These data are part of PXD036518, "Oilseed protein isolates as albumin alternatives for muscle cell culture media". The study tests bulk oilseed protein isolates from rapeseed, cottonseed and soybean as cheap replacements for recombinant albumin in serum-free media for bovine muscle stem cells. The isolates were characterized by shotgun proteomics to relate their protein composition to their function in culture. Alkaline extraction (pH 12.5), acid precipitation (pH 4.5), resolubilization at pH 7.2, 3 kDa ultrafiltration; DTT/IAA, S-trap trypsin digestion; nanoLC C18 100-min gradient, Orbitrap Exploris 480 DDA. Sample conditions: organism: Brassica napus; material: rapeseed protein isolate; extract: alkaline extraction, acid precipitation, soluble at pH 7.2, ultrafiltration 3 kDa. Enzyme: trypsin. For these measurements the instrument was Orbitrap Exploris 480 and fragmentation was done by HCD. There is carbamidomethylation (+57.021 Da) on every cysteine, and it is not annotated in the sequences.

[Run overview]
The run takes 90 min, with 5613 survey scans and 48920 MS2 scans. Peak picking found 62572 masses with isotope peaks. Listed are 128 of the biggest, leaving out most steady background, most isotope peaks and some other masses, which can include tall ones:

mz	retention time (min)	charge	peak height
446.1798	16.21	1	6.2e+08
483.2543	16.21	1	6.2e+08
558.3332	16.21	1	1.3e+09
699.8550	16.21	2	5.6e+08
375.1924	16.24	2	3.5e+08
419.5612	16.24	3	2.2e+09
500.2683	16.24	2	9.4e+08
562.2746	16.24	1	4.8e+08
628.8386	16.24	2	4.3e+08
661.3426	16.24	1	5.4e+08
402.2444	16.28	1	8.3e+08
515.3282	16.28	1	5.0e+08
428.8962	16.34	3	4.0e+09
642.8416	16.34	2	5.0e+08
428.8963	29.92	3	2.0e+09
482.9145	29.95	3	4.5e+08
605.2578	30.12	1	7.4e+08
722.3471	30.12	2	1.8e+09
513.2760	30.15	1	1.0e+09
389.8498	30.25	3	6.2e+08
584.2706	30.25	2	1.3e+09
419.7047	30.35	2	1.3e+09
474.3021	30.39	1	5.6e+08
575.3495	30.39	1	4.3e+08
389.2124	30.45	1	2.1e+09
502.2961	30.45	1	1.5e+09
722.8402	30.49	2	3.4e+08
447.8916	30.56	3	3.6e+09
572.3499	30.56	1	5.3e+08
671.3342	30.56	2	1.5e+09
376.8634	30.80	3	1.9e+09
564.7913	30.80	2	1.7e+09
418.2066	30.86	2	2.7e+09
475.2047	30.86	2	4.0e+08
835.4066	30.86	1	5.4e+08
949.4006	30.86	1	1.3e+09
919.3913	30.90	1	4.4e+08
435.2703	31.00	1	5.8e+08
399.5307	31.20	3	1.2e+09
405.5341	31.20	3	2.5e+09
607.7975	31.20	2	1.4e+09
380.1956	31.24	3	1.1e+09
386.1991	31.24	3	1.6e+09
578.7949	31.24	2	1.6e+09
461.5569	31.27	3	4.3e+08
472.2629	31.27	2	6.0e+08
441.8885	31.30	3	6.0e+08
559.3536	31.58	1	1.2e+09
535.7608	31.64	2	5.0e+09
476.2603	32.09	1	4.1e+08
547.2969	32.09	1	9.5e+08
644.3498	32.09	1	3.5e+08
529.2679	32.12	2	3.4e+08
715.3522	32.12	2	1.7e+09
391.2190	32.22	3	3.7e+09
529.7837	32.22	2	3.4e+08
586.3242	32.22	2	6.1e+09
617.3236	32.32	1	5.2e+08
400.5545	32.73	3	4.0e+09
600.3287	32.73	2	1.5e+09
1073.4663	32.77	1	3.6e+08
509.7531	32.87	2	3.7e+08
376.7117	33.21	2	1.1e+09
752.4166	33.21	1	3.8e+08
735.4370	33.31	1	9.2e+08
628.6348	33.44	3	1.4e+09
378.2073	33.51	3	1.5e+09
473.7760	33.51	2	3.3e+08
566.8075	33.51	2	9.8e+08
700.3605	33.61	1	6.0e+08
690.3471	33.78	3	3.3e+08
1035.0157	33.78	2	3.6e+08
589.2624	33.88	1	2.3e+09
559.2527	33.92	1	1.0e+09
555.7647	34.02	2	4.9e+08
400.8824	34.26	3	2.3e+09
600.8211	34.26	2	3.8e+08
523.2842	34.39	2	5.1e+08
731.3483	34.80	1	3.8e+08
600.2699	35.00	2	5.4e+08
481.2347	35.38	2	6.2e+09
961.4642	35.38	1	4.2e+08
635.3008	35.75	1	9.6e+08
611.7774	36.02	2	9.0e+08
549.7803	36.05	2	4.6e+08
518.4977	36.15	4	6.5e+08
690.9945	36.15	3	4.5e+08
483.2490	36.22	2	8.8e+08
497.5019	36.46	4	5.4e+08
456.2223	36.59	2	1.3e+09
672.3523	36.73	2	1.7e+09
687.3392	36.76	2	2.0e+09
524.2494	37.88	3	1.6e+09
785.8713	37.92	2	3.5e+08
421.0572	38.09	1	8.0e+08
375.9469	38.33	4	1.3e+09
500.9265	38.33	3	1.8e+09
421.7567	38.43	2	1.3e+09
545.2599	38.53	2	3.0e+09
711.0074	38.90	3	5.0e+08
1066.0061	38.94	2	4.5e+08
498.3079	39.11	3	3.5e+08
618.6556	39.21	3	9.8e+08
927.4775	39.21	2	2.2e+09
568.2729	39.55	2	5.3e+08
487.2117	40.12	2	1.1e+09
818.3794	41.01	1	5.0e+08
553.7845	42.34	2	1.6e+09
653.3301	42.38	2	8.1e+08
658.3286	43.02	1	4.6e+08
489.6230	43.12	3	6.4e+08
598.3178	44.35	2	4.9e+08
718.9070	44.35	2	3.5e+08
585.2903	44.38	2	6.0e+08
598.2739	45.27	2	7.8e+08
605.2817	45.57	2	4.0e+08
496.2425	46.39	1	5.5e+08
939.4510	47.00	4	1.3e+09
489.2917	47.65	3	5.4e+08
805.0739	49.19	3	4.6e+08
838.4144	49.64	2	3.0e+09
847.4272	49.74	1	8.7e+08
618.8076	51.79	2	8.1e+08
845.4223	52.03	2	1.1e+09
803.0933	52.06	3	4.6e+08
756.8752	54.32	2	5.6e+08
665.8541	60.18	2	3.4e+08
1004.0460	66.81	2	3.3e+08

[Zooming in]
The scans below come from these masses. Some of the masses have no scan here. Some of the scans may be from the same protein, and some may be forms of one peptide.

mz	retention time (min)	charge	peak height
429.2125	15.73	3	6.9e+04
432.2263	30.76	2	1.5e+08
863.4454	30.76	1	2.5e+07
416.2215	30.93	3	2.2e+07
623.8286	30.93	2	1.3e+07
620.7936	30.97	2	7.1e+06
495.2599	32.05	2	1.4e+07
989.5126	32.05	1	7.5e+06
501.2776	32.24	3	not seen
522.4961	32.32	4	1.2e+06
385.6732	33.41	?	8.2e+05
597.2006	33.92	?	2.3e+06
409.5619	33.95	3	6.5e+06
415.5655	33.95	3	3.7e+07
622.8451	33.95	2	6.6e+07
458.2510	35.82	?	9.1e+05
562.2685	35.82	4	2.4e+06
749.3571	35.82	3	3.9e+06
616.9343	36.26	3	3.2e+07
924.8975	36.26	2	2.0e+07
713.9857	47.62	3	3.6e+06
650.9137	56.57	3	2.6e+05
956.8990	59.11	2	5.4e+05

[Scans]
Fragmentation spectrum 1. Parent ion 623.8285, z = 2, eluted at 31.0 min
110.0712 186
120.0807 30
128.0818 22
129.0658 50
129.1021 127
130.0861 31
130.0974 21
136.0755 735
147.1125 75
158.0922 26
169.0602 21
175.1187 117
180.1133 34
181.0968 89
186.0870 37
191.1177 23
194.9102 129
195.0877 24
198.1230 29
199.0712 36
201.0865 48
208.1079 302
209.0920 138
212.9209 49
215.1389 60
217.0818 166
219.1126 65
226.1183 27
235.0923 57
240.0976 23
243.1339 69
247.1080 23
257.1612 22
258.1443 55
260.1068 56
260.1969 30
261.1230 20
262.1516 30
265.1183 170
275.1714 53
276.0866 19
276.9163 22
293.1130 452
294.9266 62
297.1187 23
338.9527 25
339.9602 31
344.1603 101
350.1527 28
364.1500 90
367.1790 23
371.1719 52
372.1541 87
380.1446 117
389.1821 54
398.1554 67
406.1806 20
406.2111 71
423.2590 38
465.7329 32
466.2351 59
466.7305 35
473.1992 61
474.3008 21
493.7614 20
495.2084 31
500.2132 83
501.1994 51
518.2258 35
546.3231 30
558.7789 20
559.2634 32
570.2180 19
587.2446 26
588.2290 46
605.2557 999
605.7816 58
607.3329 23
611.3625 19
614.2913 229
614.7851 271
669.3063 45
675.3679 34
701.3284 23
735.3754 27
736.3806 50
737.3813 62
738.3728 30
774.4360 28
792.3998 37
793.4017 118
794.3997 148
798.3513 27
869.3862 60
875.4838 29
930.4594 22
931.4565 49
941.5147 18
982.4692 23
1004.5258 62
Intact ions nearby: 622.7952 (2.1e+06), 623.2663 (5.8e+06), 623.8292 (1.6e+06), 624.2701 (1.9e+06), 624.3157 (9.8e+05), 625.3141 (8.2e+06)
Proposed peptide: LEETVEAAKEK (very likely)
Source protein: hypothetical protein (DARMORV10_C05P48830.1, A0A816LR41)
Peak annotations: 129.1021 y1-H2O, 130.0861 y1-NH3, 147.1125 y1, 215.1389 a2, 243.1339 b2, 258.1443 y2-H2O, 493.7614 y9-H2O^2, 546.3231 y5, 558.7789 y10-NH3^2, 675.3679 y6, 701.3284 b6, 774.4360 y7, 875.4838 y8, 1004.5258 y9

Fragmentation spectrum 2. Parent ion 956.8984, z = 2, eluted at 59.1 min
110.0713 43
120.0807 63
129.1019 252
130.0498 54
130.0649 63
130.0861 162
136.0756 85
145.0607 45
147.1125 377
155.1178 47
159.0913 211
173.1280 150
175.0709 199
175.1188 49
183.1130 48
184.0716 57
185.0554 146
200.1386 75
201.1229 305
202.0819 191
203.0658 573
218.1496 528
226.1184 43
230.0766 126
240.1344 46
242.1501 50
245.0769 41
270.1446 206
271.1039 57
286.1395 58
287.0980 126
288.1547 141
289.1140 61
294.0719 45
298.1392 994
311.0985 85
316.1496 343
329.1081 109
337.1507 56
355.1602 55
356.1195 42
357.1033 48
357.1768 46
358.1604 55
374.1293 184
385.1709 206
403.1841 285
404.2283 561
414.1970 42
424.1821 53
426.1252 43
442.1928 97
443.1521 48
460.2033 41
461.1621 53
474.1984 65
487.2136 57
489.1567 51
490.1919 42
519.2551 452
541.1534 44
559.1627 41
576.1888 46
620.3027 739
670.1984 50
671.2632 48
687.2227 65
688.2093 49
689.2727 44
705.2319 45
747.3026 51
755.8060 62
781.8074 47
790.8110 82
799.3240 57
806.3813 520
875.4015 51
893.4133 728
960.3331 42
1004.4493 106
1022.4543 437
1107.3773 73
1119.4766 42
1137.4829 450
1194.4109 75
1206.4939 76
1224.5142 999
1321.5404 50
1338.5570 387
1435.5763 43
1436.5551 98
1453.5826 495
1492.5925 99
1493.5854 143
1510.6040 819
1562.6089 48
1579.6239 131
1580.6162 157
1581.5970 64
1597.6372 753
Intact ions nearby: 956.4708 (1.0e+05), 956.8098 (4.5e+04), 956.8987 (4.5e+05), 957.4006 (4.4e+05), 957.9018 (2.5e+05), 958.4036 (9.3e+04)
Proposed peptide: DSLSGDNSDESWTDWAK (near certain)
Source protein: hypothetical protein (DARMORV10_C05P48830.1, A0A816LR41)
Peak annotations: 129.1019 y1-H2O, 130.0861 y1-NH3, 145.0607 internal SG, 147.1125 y1, 159.0913 immonium W, 175.0709 a2, 184.0716 internal NS-H2O, 185.0554 b2-H2O, 200.1386 y2-H2O, 201.1229 y2-NH3, 202.0819 internal NS, 203.0658 b2, 218.1496 y2, 230.0766 internal DN, 245.0769 internal DE, 287.0980 internal GDN, 288.1547 a3, 298.1392 b3-H2O, 316.1496 b3, 374.1293 internal SGDN, 385.1709 b4-H2O, 403.1841 b4, 404.2283 y3, 442.1928 b5-H2O, 460.2033 b5, 474.1984 internal TDWA, 490.1919 internal SWTD, 519.2551 y4, 620.3027 y5, 671.2632 b7-H2O, 689.2727 b7, 755.8060 y13^2, 790.8110 y14-NH3^2, 799.3240 y14^2, 806.3813 y6, 875.4015 y7-H2O, 893.4133 y7, 1004.4493 y8-H2O, 1022.4543 y8, 1119.4766 y9-H2O, 1137.4829 y9, 1206.4939 y10-H2O, 1224.5142 y10, 1321.5404 y11-NH3, 1338.5570 y11, 1435.5763 y12-H2O, 1436.5551 y12-NH3, 1453.5826 y12, 1492.5925 y13-H2O, 1493.5854 y13-NH3, 1510.6040 y13, 1579.6239 y14-H2O, 1580.6162 y14-NH3, 1597.6372 y14

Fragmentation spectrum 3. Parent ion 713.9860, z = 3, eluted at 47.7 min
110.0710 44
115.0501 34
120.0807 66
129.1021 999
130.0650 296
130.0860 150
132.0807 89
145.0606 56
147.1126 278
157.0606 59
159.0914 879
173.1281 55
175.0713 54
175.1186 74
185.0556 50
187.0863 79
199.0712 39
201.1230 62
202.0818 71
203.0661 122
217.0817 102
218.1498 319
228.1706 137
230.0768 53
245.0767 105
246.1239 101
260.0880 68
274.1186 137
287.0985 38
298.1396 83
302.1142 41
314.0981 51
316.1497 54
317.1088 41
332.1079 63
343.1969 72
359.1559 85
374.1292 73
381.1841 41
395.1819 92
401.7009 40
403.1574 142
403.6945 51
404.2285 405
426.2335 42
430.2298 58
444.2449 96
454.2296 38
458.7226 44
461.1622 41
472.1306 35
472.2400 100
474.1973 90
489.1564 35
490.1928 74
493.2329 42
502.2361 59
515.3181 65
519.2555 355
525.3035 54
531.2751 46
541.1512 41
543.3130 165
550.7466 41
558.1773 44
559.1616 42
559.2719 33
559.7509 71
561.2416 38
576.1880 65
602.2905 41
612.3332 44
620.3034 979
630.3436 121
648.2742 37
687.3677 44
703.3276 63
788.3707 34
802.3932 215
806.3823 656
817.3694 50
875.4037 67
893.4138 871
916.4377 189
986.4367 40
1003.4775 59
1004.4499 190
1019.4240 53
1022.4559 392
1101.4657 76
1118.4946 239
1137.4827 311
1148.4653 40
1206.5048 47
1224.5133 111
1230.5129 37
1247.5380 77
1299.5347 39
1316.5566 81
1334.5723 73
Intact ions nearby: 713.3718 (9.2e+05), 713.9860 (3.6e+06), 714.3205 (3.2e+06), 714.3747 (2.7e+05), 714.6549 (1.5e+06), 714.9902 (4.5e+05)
Compared with scan 2, this peptide measures about 227.15 Da heavier. Shared peaks include that scan's y3, y4, y5, y6, y7, y8, y9 and y10. Moved by the same mass: scan 2's b2 to 430.2298 (b4 here), b3 to 543.3130 (b5 here), b4 to 630.3436 (b6 here), b5 to 687.3677 (b7 here), b7 to 916.4377 (b9 here).
Proposed peptide: VKDSLSGDNSDESWTDWAK (near certain)
Source protein: hypothetical protein (DARMORV10_C05P48830.1, A0A816LR41)
Peak annotations: 129.1021 y1-H2O, 130.0860 y1-NH3, 145.0606 internal SG, 147.1126 y1, 159.0914 immonium W, 175.0713 internal DS-CO, 185.0556 internal DS-H2O, 199.0712 internal ES-H2O, 201.1230 y2-NH3, 202.0818 internal NS, 203.0661 internal DS, 217.0817 internal ES, 218.1498 y2, 228.1706 b2, 230.0768 internal DN, 245.0767 internal DE, 246.1239 internal SW-CO, 260.0880 internal SGD, 274.1186 internal SW, 287.0985 internal GDN, 298.1396 internal DSL-H2O, 302.1142 internal DW, 314.0981 internal SDE-H2O, 316.1497 internal DSL, 317.1088 internal DNS, 332.1079 internal SDE, 343.1969 b3, 374.1292 internal SGDN, 395.1819 y6-NH3^2, 401.7009 b8^2, 403.1574 internal ESW, 403.6945 y6^2, 404.2285 y3, 430.2298 b4, 444.2449 internal KDSL, 458.7226 b9^2, 474.1973 internal TDWA, 490.1928 internal SWTD, 493.2329 b10-H2O^2, 502.2361 b10^2, 515.3181 a5, 519.2555 y4, 525.3035 b5-H2O, 543.3130 b5, 550.7466 b11-H2O^2, 559.7509 b11^2, 602.2905 y5-H2O, 612.3332 b6-H2O, 620.3034 y5, 630.3436 b6, 687.3677 b7, 788.3707 y6-H2O, 802.3932 b8, 806.3823 y6, 875.4037 y7-H2O, 893.4138 y7, 916.4377 b9, 986.4367 b10-NH3, 1004.4499 y8-H2O, 1022.4559 y8, 1101.4657 b11-NH3, 1118.4946 b11, 1137.4827 y9, 1206.5048 y10-H2O, 1224.5133 y10, 1230.5129 b12-NH3, 1247.5380 b12, 1316.5566 b13-H2O, 1334.5723 b13

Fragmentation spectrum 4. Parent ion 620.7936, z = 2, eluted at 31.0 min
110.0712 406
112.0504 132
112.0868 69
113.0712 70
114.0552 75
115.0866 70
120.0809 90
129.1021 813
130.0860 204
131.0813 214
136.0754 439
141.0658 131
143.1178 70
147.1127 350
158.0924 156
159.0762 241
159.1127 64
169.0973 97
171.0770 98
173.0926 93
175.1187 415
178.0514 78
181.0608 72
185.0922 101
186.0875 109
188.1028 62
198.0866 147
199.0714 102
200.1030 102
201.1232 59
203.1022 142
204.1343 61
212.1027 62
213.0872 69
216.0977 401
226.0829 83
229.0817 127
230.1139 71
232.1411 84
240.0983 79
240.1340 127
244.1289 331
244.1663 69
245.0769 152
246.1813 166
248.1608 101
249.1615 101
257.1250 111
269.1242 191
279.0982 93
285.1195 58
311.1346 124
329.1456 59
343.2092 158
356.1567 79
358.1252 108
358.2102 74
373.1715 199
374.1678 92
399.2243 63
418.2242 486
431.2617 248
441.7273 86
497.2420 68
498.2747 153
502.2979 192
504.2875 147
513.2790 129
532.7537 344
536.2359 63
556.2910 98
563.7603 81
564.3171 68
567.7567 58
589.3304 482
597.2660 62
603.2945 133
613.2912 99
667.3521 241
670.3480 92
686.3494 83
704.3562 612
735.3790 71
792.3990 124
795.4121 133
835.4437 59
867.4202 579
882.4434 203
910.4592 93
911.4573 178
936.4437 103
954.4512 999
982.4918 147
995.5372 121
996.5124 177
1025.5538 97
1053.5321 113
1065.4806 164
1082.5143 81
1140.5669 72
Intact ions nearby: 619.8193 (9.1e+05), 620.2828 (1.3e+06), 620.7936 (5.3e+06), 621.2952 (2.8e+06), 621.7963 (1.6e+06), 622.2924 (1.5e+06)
Proposed peptide: ASQSYDSAGQVK (near certain)
Source protein: hypothetical protein (DARMORV10_C05P48830.1, A0A816LR41)
Peak annotations: 129.1021 y1-H2O, 130.0860 y1-NH3, 131.0813 a2, 136.0754 immonium Y, 141.0658 b2-H2O, 147.1127 y1, 159.0762 b2, 198.0866 internal SAG-H2O, 216.0977 internal SAG, 246.1813 y2, 257.1250 internal AGQ, 269.1242 b3-H2O, 356.1567 b4-H2O, 374.1678 b4, 431.2617 y4, 502.2979 y5, 532.7537 y10-H2O^2, 589.3304 y6, 686.3494 y7-H2O, 704.3562 y7, 867.4202 y8, 936.4437 y9-H2O, 954.4512 y9, 1065.4806 y10-NH3, 1082.5143 y10

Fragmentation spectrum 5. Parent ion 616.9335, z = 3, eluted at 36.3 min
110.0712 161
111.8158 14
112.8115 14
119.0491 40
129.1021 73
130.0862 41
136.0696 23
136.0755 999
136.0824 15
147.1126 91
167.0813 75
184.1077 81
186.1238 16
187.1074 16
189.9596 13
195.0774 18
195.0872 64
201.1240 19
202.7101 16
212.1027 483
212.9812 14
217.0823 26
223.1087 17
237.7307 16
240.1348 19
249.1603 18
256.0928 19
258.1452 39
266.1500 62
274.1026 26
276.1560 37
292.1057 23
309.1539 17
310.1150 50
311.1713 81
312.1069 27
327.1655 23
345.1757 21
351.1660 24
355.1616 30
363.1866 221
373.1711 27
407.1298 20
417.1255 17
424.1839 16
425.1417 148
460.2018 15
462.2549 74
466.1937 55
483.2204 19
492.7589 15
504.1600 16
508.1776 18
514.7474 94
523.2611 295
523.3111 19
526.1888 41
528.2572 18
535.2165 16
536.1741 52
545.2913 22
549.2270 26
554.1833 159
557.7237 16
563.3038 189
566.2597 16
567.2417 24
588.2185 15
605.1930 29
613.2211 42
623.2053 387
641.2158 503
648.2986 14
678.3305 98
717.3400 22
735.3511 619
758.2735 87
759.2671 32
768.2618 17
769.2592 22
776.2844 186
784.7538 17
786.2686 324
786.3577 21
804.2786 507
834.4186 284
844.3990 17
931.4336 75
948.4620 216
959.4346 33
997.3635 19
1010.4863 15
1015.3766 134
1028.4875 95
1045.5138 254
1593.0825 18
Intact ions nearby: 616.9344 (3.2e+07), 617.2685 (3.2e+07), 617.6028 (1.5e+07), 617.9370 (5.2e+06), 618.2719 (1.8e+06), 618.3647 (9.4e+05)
Proposed peptide: HGDDESYPNVGDTVSEK (near certain)
Source protein: hypothetical protein (DARMORV10_C05P48830.1, A0A816LR41)
Peak annotations: 110.0712 immonium H, 129.1021 y1-H2O, 130.0862 y1-NH3, 136.0755 immonium Y, 147.1126 y1, 184.1077 internal PN-CO, 187.1074 internal VS, 195.0872 b2, 201.1240 internal TV, 212.1027 internal PN, 217.0823 internal ES, 256.0928 internal GDT-H2O, 258.1452 y2-H2O, 274.1026 internal GDT, 276.1560 y2, 292.1057 b3-H2O, 310.1150 b3, 311.1713 internal PNV, 312.1069 b6-H2O^2, 345.1757 y3-H2O, 363.1866 y3, 373.1711 internal VGDT, 407.1298 b4-H2O, 417.1255 internal GDDE, 425.1417 b4, 462.2549 y4, 483.2204 internal PNVGD, 514.7474 y10-NH3^2, 523.2611 y10^2, 526.1888 a5, 536.1741 b5-H2O, 545.2913 y5-H2O, 554.1833 b5, 557.7237 b10^2, 563.3038 y5, 613.2211 a6, 623.2053 b6-H2O, 641.2158 b6, 678.3305 y6, 717.3400 y7-H2O, 735.3511 y7, 776.2844 a7, 786.2686 b7-H2O, 804.2786 b7, 834.4186 y8, 931.4336 y9-NH3, 948.4620 y9, 997.3635 b9-H2O, 1015.3766 b9, 1028.4875 y10-NH3, 1045.5138 y10

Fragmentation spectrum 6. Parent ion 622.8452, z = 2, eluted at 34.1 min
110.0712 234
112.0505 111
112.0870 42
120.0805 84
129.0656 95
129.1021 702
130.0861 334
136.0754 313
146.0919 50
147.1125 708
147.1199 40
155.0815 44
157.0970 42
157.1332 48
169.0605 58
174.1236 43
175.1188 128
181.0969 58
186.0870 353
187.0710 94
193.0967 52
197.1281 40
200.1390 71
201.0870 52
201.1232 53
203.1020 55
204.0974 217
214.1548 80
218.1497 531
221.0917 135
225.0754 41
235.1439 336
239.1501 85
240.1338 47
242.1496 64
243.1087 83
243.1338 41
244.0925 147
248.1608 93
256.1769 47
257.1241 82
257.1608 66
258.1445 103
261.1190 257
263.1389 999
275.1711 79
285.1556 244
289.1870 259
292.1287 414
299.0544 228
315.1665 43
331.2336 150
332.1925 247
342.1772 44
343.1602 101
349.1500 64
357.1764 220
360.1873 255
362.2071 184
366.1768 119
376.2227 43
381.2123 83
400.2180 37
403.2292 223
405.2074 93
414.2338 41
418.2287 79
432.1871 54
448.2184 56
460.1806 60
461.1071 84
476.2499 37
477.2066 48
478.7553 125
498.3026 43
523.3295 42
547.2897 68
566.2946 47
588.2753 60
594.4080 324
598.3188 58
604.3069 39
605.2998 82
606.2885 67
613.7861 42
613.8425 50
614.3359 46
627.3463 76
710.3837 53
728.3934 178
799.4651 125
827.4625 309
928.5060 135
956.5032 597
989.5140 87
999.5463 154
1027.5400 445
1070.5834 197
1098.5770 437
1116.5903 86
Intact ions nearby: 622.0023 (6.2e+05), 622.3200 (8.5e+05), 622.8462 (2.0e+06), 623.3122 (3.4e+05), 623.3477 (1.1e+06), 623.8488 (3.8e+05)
Proposed peptide: VRLEETVEAAK (near certain)
Source protein: hypothetical protein (DARMORV10_C05P48830.1, A0A816LR41)
Peak annotations: 112.0870 immonium R-NH3, 129.1021 y1-H2O, 130.0861 y1-NH3, 147.1125 y1, 200.1390 y2-H2O, 201.1232 y2-NH3, 218.1497 y2, 239.1501 b2-NH3, 256.1769 b2, 289.1870 y3, 400.2180 y4-H2O, 414.2338 b7^2, 418.2287 y4, 478.7553 b8^2, 498.3026 b4, 613.8425 parent-H2O^2, 614.3359 parent-NH3^2, 627.3463 b5, 710.3837 b6-H2O, 728.3934 b6, 799.4651 a7, 827.4625 b7, 928.5060 a8, 956.5032 b8, 989.5140 y9, 999.5463 a9, 1027.5400 b9, 1070.5834 a10, 1098.5770 b10

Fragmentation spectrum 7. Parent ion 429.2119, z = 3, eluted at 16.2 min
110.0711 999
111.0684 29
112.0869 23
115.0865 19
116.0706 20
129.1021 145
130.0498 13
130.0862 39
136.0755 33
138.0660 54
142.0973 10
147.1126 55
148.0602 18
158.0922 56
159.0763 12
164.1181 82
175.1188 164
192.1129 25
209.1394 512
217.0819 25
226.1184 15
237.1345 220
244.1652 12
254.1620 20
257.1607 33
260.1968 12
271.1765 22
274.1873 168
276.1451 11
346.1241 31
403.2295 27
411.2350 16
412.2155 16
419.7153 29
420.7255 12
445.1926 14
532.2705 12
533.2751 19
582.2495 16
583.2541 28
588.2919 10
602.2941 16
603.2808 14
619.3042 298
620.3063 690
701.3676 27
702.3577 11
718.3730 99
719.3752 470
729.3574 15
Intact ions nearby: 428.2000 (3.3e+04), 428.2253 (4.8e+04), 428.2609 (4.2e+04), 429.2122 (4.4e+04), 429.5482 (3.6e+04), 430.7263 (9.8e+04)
Proposed peptide: DKSKESYETAK (toss-up)
Source protein: hypothetical protein (DARMORV10_C05P48830.1, A0A816LR41), if the peptide is right
Peak annotations: 129.1021 y1-H2O, 130.0862 y1-NH3, 136.0755 immonium Y, 147.1126 y1, 226.1184 b2-H2O, 588.2919 b5

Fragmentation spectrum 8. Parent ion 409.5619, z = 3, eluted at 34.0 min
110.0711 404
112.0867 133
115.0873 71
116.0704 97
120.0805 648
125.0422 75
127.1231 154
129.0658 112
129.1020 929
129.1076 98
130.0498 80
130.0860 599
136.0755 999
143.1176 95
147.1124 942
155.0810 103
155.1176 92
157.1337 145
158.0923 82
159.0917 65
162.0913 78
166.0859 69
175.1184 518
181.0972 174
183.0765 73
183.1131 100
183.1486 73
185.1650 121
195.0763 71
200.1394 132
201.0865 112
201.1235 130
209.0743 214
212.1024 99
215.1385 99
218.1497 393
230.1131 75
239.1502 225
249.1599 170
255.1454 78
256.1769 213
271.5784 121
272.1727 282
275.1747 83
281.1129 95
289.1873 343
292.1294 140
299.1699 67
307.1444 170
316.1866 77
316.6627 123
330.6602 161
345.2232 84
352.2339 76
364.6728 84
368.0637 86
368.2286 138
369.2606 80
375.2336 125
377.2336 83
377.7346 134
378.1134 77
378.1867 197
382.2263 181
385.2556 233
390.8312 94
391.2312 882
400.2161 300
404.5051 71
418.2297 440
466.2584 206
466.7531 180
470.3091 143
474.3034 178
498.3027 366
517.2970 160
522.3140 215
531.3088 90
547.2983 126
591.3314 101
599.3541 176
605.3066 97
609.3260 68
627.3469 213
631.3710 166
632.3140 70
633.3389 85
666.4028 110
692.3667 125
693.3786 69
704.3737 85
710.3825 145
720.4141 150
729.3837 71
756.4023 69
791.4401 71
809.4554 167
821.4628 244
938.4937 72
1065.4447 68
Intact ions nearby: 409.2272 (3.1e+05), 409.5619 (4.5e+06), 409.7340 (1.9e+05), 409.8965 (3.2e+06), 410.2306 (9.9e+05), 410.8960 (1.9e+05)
Compared with scan 6, the neutral mass is about 18.01 Da lighter. The peaks in common include that scan's b2, b4, b5, y1, y2, y3 and y4. Shifted by that mass: that scan's b6 to 710.3825, b7 to 809.4554, b8 to 938.4937.
Proposed peptide: VRLEET[Dehydrated]VEAAK (very likely); VRLEE[Dehydrated]TVEAAK (long shot)
Localization is not certain.
Source protein: hypothetical protein (DARMORV10_C05P48830.1, A0A816LR41)
Peak annotations for the first candidate: 112.0867 immonium R-NH3, 120.0805 b2-NH3^2, 129.1020 y1-H2O, 130.0860 y1-NH3, 147.1124 y1, 200.1394 y2-H2O, 201.1235 y2-NH3, 218.1497 y2, 239.1502 b2-NH3, 256.1769 b2, 289.1873 y3, 352.2339 b3-NH3, 369.2606 b3, 400.2161 y4-H2O, 418.2297 y4, 470.3091 a4, 498.3027 b4, 517.2970 y5, 599.3541 a5, 627.3469 b5, 692.3667 b6-H2O, 710.3825 b6, 729.3837 y7, 791.4401 b7-H2O, 809.4554 b7, 938.4937 b8

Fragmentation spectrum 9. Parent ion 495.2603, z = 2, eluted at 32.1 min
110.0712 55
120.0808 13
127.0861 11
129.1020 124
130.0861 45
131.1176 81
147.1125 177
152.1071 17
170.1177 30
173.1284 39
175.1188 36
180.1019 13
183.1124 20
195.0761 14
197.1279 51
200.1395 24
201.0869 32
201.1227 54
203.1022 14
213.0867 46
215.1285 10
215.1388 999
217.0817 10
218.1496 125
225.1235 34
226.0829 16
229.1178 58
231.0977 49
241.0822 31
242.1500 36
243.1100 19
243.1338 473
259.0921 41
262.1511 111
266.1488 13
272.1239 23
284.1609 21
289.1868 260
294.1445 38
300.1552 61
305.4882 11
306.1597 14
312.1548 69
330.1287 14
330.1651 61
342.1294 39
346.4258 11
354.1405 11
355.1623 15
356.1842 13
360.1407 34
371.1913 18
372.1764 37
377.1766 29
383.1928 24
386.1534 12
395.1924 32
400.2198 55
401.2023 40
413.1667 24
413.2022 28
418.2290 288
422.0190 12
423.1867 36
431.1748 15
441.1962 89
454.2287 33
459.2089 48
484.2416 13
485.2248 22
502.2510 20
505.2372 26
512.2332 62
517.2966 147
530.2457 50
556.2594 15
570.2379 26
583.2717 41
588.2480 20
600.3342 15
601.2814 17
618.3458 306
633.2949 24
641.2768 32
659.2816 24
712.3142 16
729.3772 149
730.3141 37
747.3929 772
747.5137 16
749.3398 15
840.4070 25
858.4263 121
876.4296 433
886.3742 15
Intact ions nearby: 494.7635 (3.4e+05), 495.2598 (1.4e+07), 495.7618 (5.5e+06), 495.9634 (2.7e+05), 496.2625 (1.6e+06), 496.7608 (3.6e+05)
Against scan 6, the neutral mass is about 255.17 Da lighter. The peaks in common include scan 6's y1, y2, y3 and y4. Moved by the same mass: scan 6's b4 to 243.1338 (b2 here), b5 to 372.1764 (b3 here).
Proposed peptide: LEETVEAAK (near certain)
Source protein: hypothetical protein (DARMORV10_C05P48830.1, A0A816LR41)
Peak annotations: 129.1020 y1-H2O, 130.0861 y1-NH3, 147.1125 y1, 200.1395 y2-H2O, 201.0869 internal EA, 201.1227 y2-NH3, 203.1022 internal ET-CO, 213.0867 internal ET-H2O, 215.1388 a2, 218.1496 y2, 225.1235 b2-H2O, 229.1178 internal VE, 231.0977 internal ET, 241.0822 internal EE-H2O, 243.1338 b2, 259.0921 internal EE, 272.1239 internal EAA, 289.1868 y3, 300.1552 internal VEA, 312.1548 internal ETV-H2O, 330.1651 internal ETV, 342.1294 internal EET-H2O, 360.1407 internal EET, 371.1913 internal VEAA, 372.1764 b3, 400.2198 y4-H2O, 401.2023 y4-NH3, 418.2290 y4, 459.2089 internal EETV, 517.2966 y5, 600.3342 y6-H2O, 618.3458 y6, 729.3772 y7-H2O, 747.3929 y7, 858.4263 y8-H2O, 876.4296 y8

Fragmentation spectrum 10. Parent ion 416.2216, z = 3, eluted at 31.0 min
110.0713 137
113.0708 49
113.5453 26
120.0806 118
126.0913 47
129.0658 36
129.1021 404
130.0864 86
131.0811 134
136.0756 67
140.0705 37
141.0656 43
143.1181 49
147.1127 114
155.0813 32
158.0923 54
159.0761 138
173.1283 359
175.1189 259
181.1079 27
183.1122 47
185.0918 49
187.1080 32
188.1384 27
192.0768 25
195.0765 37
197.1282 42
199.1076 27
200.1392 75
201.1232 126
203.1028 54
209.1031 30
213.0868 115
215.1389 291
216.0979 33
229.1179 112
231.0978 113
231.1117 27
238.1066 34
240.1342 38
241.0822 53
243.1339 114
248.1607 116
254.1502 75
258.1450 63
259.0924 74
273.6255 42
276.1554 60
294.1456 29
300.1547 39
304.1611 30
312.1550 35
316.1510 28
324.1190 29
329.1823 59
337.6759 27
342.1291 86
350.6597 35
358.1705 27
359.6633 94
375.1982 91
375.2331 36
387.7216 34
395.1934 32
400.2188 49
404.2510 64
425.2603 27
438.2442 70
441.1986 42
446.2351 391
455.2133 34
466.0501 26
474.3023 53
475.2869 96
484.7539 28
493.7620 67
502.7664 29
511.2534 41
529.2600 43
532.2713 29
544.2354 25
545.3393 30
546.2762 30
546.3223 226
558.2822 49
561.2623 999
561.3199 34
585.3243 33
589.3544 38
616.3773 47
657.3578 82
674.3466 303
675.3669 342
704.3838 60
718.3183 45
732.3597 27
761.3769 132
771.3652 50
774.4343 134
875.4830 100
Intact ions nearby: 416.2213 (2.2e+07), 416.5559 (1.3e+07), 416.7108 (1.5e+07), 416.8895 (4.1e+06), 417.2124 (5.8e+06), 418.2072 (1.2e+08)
Same neutral mass as scan 1, in a different charge state and at about the same time. Recurring here: that scan's b2, y1, y5, y6, y7 and y8.
Proposed peptide: LEETVEAAKEK (near certain)
Source protein: hypothetical protein (DARMORV10_C05P48830.1, A0A816LR41)
Peak annotations: 129.1021 y1-H2O, 130.0864 y1-NH3, 147.1127 y1, 215.1389 a2, 243.1339 b2, 258.1450 y2-H2O, 276.1554 y2, 300.1547 internal VEA, 329.1823 y6-H2O^2, 387.7216 y7^2, 400.2188 internal EAAK, 404.2510 y3, 438.2442 y8^2, 455.2133 b4-H2O, 475.2869 y4, 493.7620 y9-H2O^2, 502.7664 y9^2, 546.3223 y5, 558.2822 y10-H2O^2, 657.3578 y6-H2O, 675.3669 y6, 774.4343 y7, 875.4830 y8

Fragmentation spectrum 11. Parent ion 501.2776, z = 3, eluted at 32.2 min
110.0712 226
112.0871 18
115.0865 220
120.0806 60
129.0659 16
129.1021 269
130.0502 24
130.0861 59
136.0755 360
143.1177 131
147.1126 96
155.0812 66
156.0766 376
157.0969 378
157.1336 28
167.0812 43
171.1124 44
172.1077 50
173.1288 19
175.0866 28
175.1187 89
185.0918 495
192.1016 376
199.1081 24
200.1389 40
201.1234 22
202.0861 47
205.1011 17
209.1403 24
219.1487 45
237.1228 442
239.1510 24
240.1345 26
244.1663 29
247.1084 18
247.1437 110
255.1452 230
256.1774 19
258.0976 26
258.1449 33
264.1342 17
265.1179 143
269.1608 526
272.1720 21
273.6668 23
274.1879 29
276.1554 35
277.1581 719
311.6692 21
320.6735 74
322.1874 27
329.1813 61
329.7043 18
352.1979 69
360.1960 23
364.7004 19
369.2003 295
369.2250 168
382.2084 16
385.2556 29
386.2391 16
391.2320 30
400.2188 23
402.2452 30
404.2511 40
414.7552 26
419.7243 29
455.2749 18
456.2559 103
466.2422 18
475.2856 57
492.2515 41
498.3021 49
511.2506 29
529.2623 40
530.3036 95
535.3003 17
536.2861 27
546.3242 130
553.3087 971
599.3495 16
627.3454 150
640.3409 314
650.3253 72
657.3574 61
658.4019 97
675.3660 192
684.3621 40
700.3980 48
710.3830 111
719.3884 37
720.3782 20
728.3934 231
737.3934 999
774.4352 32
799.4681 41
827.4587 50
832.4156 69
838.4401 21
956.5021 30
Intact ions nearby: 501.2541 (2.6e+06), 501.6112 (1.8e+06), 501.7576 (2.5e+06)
Compared with scan 10, this peptide measures about 255.17 Da heavier. Recurring here: scan 10's y1, y2, y3, y4, y5, y6 and y7. Moved by the same mass: that scan's b2 to 498.3021 (b4 here).
Proposed peptide: VRLEETVEAAKEK (very likely)
Source protein: hypothetical protein (DARMORV10_C05P48830.1, A0A816LR41)
Peak annotations: 112.0871 immonium R-NH3, 120.0806 b2-NH3^2, 129.1021 y1-H2O, 130.0861 y1-NH3, 147.1126 y1, 239.1510 b2-NH3, 256.1774 b2, 258.1449 y2-H2O, 273.6668 y5^2, 276.1554 y2, 329.1813 y6-H2O^2, 364.7004 b6^2, 386.2391 y3-H2O, 404.2511 y3, 475.2856 y4, 498.3021 b4, 546.3242 y5, 599.3495 a5, 627.3454 b5, 657.3574 y6-H2O, 675.3660 y6, 700.3980 a6, 710.3830 b6-H2O, 728.3934 b6, 774.4352 y7, 799.4681 a7, 827.4587 b7, 956.5021 b8

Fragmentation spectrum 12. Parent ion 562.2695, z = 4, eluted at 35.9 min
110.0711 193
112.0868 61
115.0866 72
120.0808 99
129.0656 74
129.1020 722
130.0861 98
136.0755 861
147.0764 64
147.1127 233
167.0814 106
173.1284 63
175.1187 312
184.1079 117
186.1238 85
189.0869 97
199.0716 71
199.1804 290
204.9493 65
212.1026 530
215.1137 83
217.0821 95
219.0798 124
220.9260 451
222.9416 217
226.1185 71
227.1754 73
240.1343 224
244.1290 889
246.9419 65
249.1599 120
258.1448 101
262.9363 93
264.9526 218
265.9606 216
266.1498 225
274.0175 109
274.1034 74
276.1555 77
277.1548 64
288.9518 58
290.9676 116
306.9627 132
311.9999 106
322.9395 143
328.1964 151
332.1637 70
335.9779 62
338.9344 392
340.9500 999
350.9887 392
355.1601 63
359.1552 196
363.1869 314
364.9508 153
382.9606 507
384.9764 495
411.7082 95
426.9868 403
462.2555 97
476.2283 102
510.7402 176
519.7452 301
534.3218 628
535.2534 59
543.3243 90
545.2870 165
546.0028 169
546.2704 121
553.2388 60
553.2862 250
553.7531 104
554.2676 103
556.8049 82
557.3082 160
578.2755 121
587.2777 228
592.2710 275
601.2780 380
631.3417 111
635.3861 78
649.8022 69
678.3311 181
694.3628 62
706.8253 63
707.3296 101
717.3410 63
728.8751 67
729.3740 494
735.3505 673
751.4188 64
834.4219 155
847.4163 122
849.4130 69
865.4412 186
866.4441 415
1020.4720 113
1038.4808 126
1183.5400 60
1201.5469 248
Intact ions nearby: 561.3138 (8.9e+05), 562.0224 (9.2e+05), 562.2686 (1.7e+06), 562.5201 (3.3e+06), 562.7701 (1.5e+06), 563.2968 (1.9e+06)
Compared with scan 5, the neutral mass is about 397.27 Da heavier. The peaks in common include that scan's y1, y2, y3, y4, y6, y7 and y8. Moved by the same mass: that scan's b6 to 1038.4808 (b10 here), b7 to 1201.5469 (b11 here).
Proposed peptide: VGIKHGDDESYPNVGDTVSEK (near certain)
Source protein: hypothetical protein (DARMORV10_C05P48830.1, A0A816LR41)
Peak annotations: 110.0711 immonium H, 129.1020 a2, 130.0861 y1-NH3, 136.0755 immonium Y, 147.1127 y1, 258.1448 y2-H2O, 274.1034 internal GDT, 276.1555 y2, 363.1869 y3, 411.7082 b8^2, 462.2555 y4, 476.2283 b9^2, 510.7402 b10-H2O^2, 519.7452 b10^2, 545.2870 y5-H2O, 546.2704 y5-NH3, 592.2710 b11-H2O^2, 601.2780 b11^2, 649.8022 b12^2, 678.3311 y6, 706.8253 b13^2, 707.3296 b13^2 M+1, 717.3410 y7-H2O, 735.3505 y7, 834.4219 y8, 1020.4720 b10-H2O, 1038.4808 b10, 1183.5400 b11-H2O, 1201.5469 b11

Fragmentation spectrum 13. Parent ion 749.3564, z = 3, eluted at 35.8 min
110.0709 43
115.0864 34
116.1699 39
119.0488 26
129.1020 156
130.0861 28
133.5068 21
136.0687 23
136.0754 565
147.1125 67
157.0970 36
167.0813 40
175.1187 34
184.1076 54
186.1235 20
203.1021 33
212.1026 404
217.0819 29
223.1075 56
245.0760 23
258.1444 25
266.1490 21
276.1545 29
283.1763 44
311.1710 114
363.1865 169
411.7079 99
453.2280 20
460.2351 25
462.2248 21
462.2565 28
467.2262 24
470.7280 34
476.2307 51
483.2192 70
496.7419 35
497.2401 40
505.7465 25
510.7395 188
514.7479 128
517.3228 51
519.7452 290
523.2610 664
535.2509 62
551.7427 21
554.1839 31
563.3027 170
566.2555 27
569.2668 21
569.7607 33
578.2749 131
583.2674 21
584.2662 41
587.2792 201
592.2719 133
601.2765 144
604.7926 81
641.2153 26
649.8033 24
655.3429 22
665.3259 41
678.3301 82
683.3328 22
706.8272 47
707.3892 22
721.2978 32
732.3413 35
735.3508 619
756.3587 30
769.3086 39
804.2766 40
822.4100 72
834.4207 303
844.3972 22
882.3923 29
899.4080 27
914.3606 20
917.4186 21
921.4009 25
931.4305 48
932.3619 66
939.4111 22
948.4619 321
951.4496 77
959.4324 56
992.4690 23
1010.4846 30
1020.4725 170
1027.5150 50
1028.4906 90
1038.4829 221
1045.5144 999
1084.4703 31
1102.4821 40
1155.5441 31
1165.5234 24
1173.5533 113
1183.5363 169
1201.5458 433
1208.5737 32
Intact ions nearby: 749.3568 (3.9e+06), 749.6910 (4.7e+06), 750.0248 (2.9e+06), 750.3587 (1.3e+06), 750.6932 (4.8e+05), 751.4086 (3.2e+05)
Same neutral mass as scan 12, in a different charge state and at about the same time. Recurring here: scan 12's b13^2, y1, y2, y3, y4, y6, y7 and y8.
Proposed peptide: VGIKHGDDESYPNVGDTVSEK (near certain)
Source protein: hypothetical protein (DARMORV10_C05P48830.1, A0A816LR41)
Peak annotations: 110.0709 immonium H, 129.1020 a2, 130.0861 y1-NH3, 136.0754 immonium Y, 147.1125 y1, 157.0970 b2, 184.1076 internal PN-CO, 212.1026 internal PN, 217.0819 internal ES, 245.0760 internal DE, 258.1444 y2-H2O, 276.1545 y2, 311.1710 internal PNV, 363.1865 y3, 411.7079 b8^2, 462.2565 y4, 467.2262 b9-H2O^2, 476.2307 b9^2, 483.2192 internal PNVGD, 510.7395 b10-H2O^2, 514.7479 y10-NH3^2, 517.3228 b5-H2O, 519.7452 b10^2, 523.2610 y10^2, 563.3027 y5, 584.2662 internal PNVGDT, 592.2719 b11-H2O^2, 601.2765 b11^2, 604.7926 y11^2, 649.8033 b12^2, 678.3301 y6, 706.8272 b13^2, 707.3892 b7, 735.3508 y7, 756.3587 b14^2, 822.4100 b8, 834.4207 y8, 931.4305 y9-NH3, 948.4619 y9, 951.4496 b9, 1010.4846 a10, 1020.4725 b10-H2O, 1028.4906 y10-NH3, 1038.4829 b10, 1045.5144 y10, 1173.5533 a11, 1183.5363 b11-H2O, 1201.5458 b11, 1208.5737 y11

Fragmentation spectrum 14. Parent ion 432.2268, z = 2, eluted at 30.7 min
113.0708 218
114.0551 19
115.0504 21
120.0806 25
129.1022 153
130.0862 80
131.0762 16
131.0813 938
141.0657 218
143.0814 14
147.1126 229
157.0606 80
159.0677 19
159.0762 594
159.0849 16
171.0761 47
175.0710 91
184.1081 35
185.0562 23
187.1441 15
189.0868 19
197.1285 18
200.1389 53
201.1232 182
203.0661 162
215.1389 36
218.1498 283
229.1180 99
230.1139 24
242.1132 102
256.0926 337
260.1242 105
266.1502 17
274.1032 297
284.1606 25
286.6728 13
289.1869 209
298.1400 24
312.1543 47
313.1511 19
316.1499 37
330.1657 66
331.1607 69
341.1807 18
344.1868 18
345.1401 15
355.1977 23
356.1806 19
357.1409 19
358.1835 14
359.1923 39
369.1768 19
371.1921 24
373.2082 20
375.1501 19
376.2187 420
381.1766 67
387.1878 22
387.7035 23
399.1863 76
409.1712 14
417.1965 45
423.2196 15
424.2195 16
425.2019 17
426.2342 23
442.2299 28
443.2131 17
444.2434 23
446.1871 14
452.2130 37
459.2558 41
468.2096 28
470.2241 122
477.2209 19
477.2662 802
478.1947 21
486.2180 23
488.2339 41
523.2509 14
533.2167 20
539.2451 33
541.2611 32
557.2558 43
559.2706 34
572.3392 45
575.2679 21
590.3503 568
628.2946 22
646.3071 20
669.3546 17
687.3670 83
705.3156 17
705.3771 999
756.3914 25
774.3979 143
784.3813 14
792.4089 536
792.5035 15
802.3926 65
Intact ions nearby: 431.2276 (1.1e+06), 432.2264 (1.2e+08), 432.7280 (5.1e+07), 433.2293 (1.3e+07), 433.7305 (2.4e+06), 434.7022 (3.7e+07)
Proposed peptide: ASDLTSAAK (near certain)
Source protein: hypothetical protein (DARMORV10_C05P48830.1, A0A816LR41)
Peak annotations: 129.1022 y1-H2O, 130.0862 y1-NH3, 131.0813 a2, 141.0657 b2-H2O, 143.0814 internal AA, 147.1126 y1, 159.0762 b2, 171.0761 internal TS-H2O, 175.0710 internal SD-CO, 185.0562 internal SD-H2O, 187.1441 internal LT-CO, 189.0868 internal TS, 197.1285 internal LT-H2O, 200.1389 y2-H2O, 201.1232 y2-NH3, 203.0661 internal SD, 215.1389 internal LT, 218.1498 y2, 229.1180 internal DL, 230.1139 internal SAA, 242.1132 internal TSA-H2O, 256.0926 b3-H2O, 260.1242 internal TSA, 274.1032 b3, 286.6728 y6-H2O^2, 289.1869 y3, 298.1400 internal SDL-H2O, 312.1543 internal DLT-H2O, 316.1499 internal SDL, 330.1657 internal DLT, 331.1607 internal TSAA, 344.1868 y7-H2O^2, 359.1923 y4-NH3, 369.1768 b4-H2O, 373.2082 internal LTSA, 376.2187 y4, 387.1878 b4, 387.7035 y8-H2O^2, 417.1965 internal SDLT, 423.2196 parent-H2O^2, 459.2558 y5-H2O, 470.2241 b5-H2O, 477.2662 y5, 488.2339 b5, 557.2558 b6-H2O, 572.3392 y6-H2O, 575.2679 b6, 590.3503 y6, 628.2946 b7-H2O, 646.3071 b7, 687.3670 y7-H2O, 705.3771 y7, 774.3979 y8-H2O, 792.4089 y8

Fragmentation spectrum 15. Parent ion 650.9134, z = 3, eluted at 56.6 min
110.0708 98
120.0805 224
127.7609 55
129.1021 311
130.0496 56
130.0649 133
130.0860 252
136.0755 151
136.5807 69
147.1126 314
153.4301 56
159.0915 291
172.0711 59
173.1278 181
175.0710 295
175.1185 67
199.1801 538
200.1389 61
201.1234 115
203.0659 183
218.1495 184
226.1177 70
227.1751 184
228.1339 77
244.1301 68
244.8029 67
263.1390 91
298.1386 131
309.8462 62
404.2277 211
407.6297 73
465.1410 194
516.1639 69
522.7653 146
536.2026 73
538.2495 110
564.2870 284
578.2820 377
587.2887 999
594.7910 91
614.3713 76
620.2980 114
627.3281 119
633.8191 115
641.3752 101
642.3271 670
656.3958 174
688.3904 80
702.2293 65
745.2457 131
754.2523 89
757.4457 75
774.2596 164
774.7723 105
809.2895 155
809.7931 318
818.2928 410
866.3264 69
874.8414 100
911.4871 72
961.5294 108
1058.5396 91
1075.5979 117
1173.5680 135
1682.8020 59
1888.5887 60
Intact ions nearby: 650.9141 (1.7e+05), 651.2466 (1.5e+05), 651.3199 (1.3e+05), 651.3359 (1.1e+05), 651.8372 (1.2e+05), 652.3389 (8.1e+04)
Proposed peptide: DSLSGDNSDESWTDWAK plus a calcium ion in place of two protons (+37.947 Da), site not determined (toss-up)
Source protein: hypothetical protein (DARMORV10_C05P48830.1, A0A816LR41), if the peptide is right
Peak annotations: 129.1021 y1-H2O, 130.0860 y1-NH3, 147.1126 y1, 159.0915 immonium W, 175.0710 a2, 200.1389 y2-H2O, 201.1234 y2-NH3, 203.0659 b2, 218.1495 y2, 298.1386 b3-H2O, 404.2277 y3, 620.2980 y5, 774.7723 y13^2, 809.2895 y14-H2O^2, 818.2928 y14^2, 866.3264 y15-NH3^2, 874.8414 y15^2

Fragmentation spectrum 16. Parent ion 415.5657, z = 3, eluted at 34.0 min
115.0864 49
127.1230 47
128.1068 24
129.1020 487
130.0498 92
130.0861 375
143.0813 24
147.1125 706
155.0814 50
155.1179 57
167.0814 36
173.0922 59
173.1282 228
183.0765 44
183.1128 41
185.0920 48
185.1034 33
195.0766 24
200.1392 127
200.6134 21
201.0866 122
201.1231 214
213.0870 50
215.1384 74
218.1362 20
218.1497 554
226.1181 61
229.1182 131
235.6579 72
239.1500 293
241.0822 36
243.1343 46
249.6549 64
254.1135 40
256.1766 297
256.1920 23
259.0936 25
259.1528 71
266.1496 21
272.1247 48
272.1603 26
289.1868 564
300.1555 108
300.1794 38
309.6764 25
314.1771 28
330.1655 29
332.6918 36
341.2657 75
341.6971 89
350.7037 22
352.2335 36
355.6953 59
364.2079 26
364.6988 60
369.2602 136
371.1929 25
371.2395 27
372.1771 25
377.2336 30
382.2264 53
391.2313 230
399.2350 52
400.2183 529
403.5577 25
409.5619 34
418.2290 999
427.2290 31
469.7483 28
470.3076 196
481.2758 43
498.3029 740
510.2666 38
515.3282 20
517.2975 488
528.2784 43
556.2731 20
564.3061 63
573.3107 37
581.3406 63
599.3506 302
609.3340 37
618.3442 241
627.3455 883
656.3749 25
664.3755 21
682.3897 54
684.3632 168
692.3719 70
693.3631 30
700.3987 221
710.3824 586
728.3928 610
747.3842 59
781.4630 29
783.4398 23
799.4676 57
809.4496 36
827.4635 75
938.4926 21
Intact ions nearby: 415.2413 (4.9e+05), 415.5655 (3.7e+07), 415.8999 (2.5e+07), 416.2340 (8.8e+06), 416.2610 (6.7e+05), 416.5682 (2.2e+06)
The same neutral mass as scan 6, in a different charge state and at about the same time. The peaks in common include that scan's b4, b5, b6, b7, y1, y2, y3 and y4.
Proposed peptide: VRLEETVEAAK (near certain)
Source protein: hypothetical protein (DARMORV10_C05P48830.1, A0A816LR41)
Peak annotations: 115.0864 internal AA-CO, 129.1020 y1-H2O, 130.0861 y1-NH3, 143.0813 internal AA, 147.1125 y1, 173.0922 internal EA-CO, 183.0765 internal EA-H2O, 200.1392 y2-H2O, 200.6134 y4-H2O^2, 201.0866 internal EA, 201.1231 y2-NH3, 215.1384 internal LE-CO, 218.1497 y2, 229.1182 internal VE, 239.1500 b2-NH3, 241.0822 internal EE-H2O, 243.1343 internal LE, 249.6549 b4^2, 254.1135 internal EAA-H2O, 256.1766 b2, 259.0936 internal EE, 259.1528 y5^2, 272.1247 internal EAA, 272.1603 y3-NH3, 289.1868 y3, 300.1555 internal VEA, 309.6764 y6^2, 314.1771 b5^2, 330.1655 internal ETV, 341.2657 a3, 352.2335 b3-NH3, 355.6953 b6-H2O^2, 364.6988 b6^2, 369.2602 b3, 371.1929 internal VEAA, 372.1771 internal LEE, 399.2350 internal RLE, 400.2183 y4-H2O, 409.5619 parent-H2O^3, 418.2290 y4, 469.7483 b8-H2O^2, 470.3076 a4, 481.2758 b4-NH3, 498.3029 b4, 517.2975 y5, 528.2784 internal RLEE, 564.3061 y10-H2O^2, 573.3107 y10^2, 599.3506 a5, 609.3340 b5-H2O, 618.3442 y6, 627.3455 b5, 700.3987 a6, 710.3824 b6-H2O, 728.3928 b6, 747.3842 y7, 799.4676 a7, 809.4496 b7-H2O, 827.4635 b7, 938.4926 b8-H2O

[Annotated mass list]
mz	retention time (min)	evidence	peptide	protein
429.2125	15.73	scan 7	DKSKESYETAK (only a guess)	hypothetical protein (A0A816LR41), if the peptide is right
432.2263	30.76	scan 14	ASDLTSAAK	hypothetical protein (A0A816LR41)
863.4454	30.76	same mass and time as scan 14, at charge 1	ASDLTSAAK	hypothetical protein (A0A816LR41)
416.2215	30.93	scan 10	LEETVEAAKEK	hypothetical protein (A0A816LR41)
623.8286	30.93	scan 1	LEETVEAAKEK	hypothetical protein (A0A816LR41)
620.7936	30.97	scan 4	ASQSYDSAGQVK	hypothetical protein (A0A816LR41)
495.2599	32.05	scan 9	LEETVEAAK	hypothetical protein (A0A816LR41)
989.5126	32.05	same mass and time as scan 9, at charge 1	LEETVEAAK	hypothetical protein (A0A816LR41)
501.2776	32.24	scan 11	VRLEETVEAAKEK	hypothetical protein (A0A816LR41)
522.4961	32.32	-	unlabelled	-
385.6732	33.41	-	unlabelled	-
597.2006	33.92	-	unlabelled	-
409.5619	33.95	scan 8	VRLEET[Dehydrated]VEAAK (site uncertain)	hypothetical protein (A0A816LR41)
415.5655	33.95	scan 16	VRLEETVEAAK	hypothetical protein (A0A816LR41)
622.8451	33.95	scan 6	VRLEETVEAAK	hypothetical protein (A0A816LR41)
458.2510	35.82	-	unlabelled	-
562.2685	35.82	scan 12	VGIKHGDDESYPNVGDTVSEK	hypothetical protein (A0A816LR41)
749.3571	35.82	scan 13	VGIKHGDDESYPNVGDTVSEK	hypothetical protein (A0A816LR41)
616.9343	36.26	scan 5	HGDDESYPNVGDTVSEK	hypothetical protein (A0A816LR41)
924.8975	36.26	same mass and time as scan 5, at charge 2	HGDDESYPNVGDTVSEK	hypothetical protein (A0A816LR41)
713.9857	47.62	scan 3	VKDSLSGDNSDESWTDWAK	hypothetical protein (A0A816LR41)
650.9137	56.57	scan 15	DSLSGDNSDESWTDWAK with a calcium ion in place of two protons (+37.947 Da); the site is not settled (only a guess)	hypothetical protein (A0A816LR41), if the peptide is right
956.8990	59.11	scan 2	DSLSGDNSDESWTDWAK	hypothetical protein (A0A816LR41)

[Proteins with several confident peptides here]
- Scans 1, 2, 3, 4, 5, 6, 8, 9, 10, 11, 12, 13, 14 and 16: 10 peptides of hypothetical protein (DARMORV10_C05P48830.1, A0A816LR41). These scans cover residues 117-128, 138-156, 159-179 and 196-217 of its 296 residues. Scans 7 and 15 may belong here too.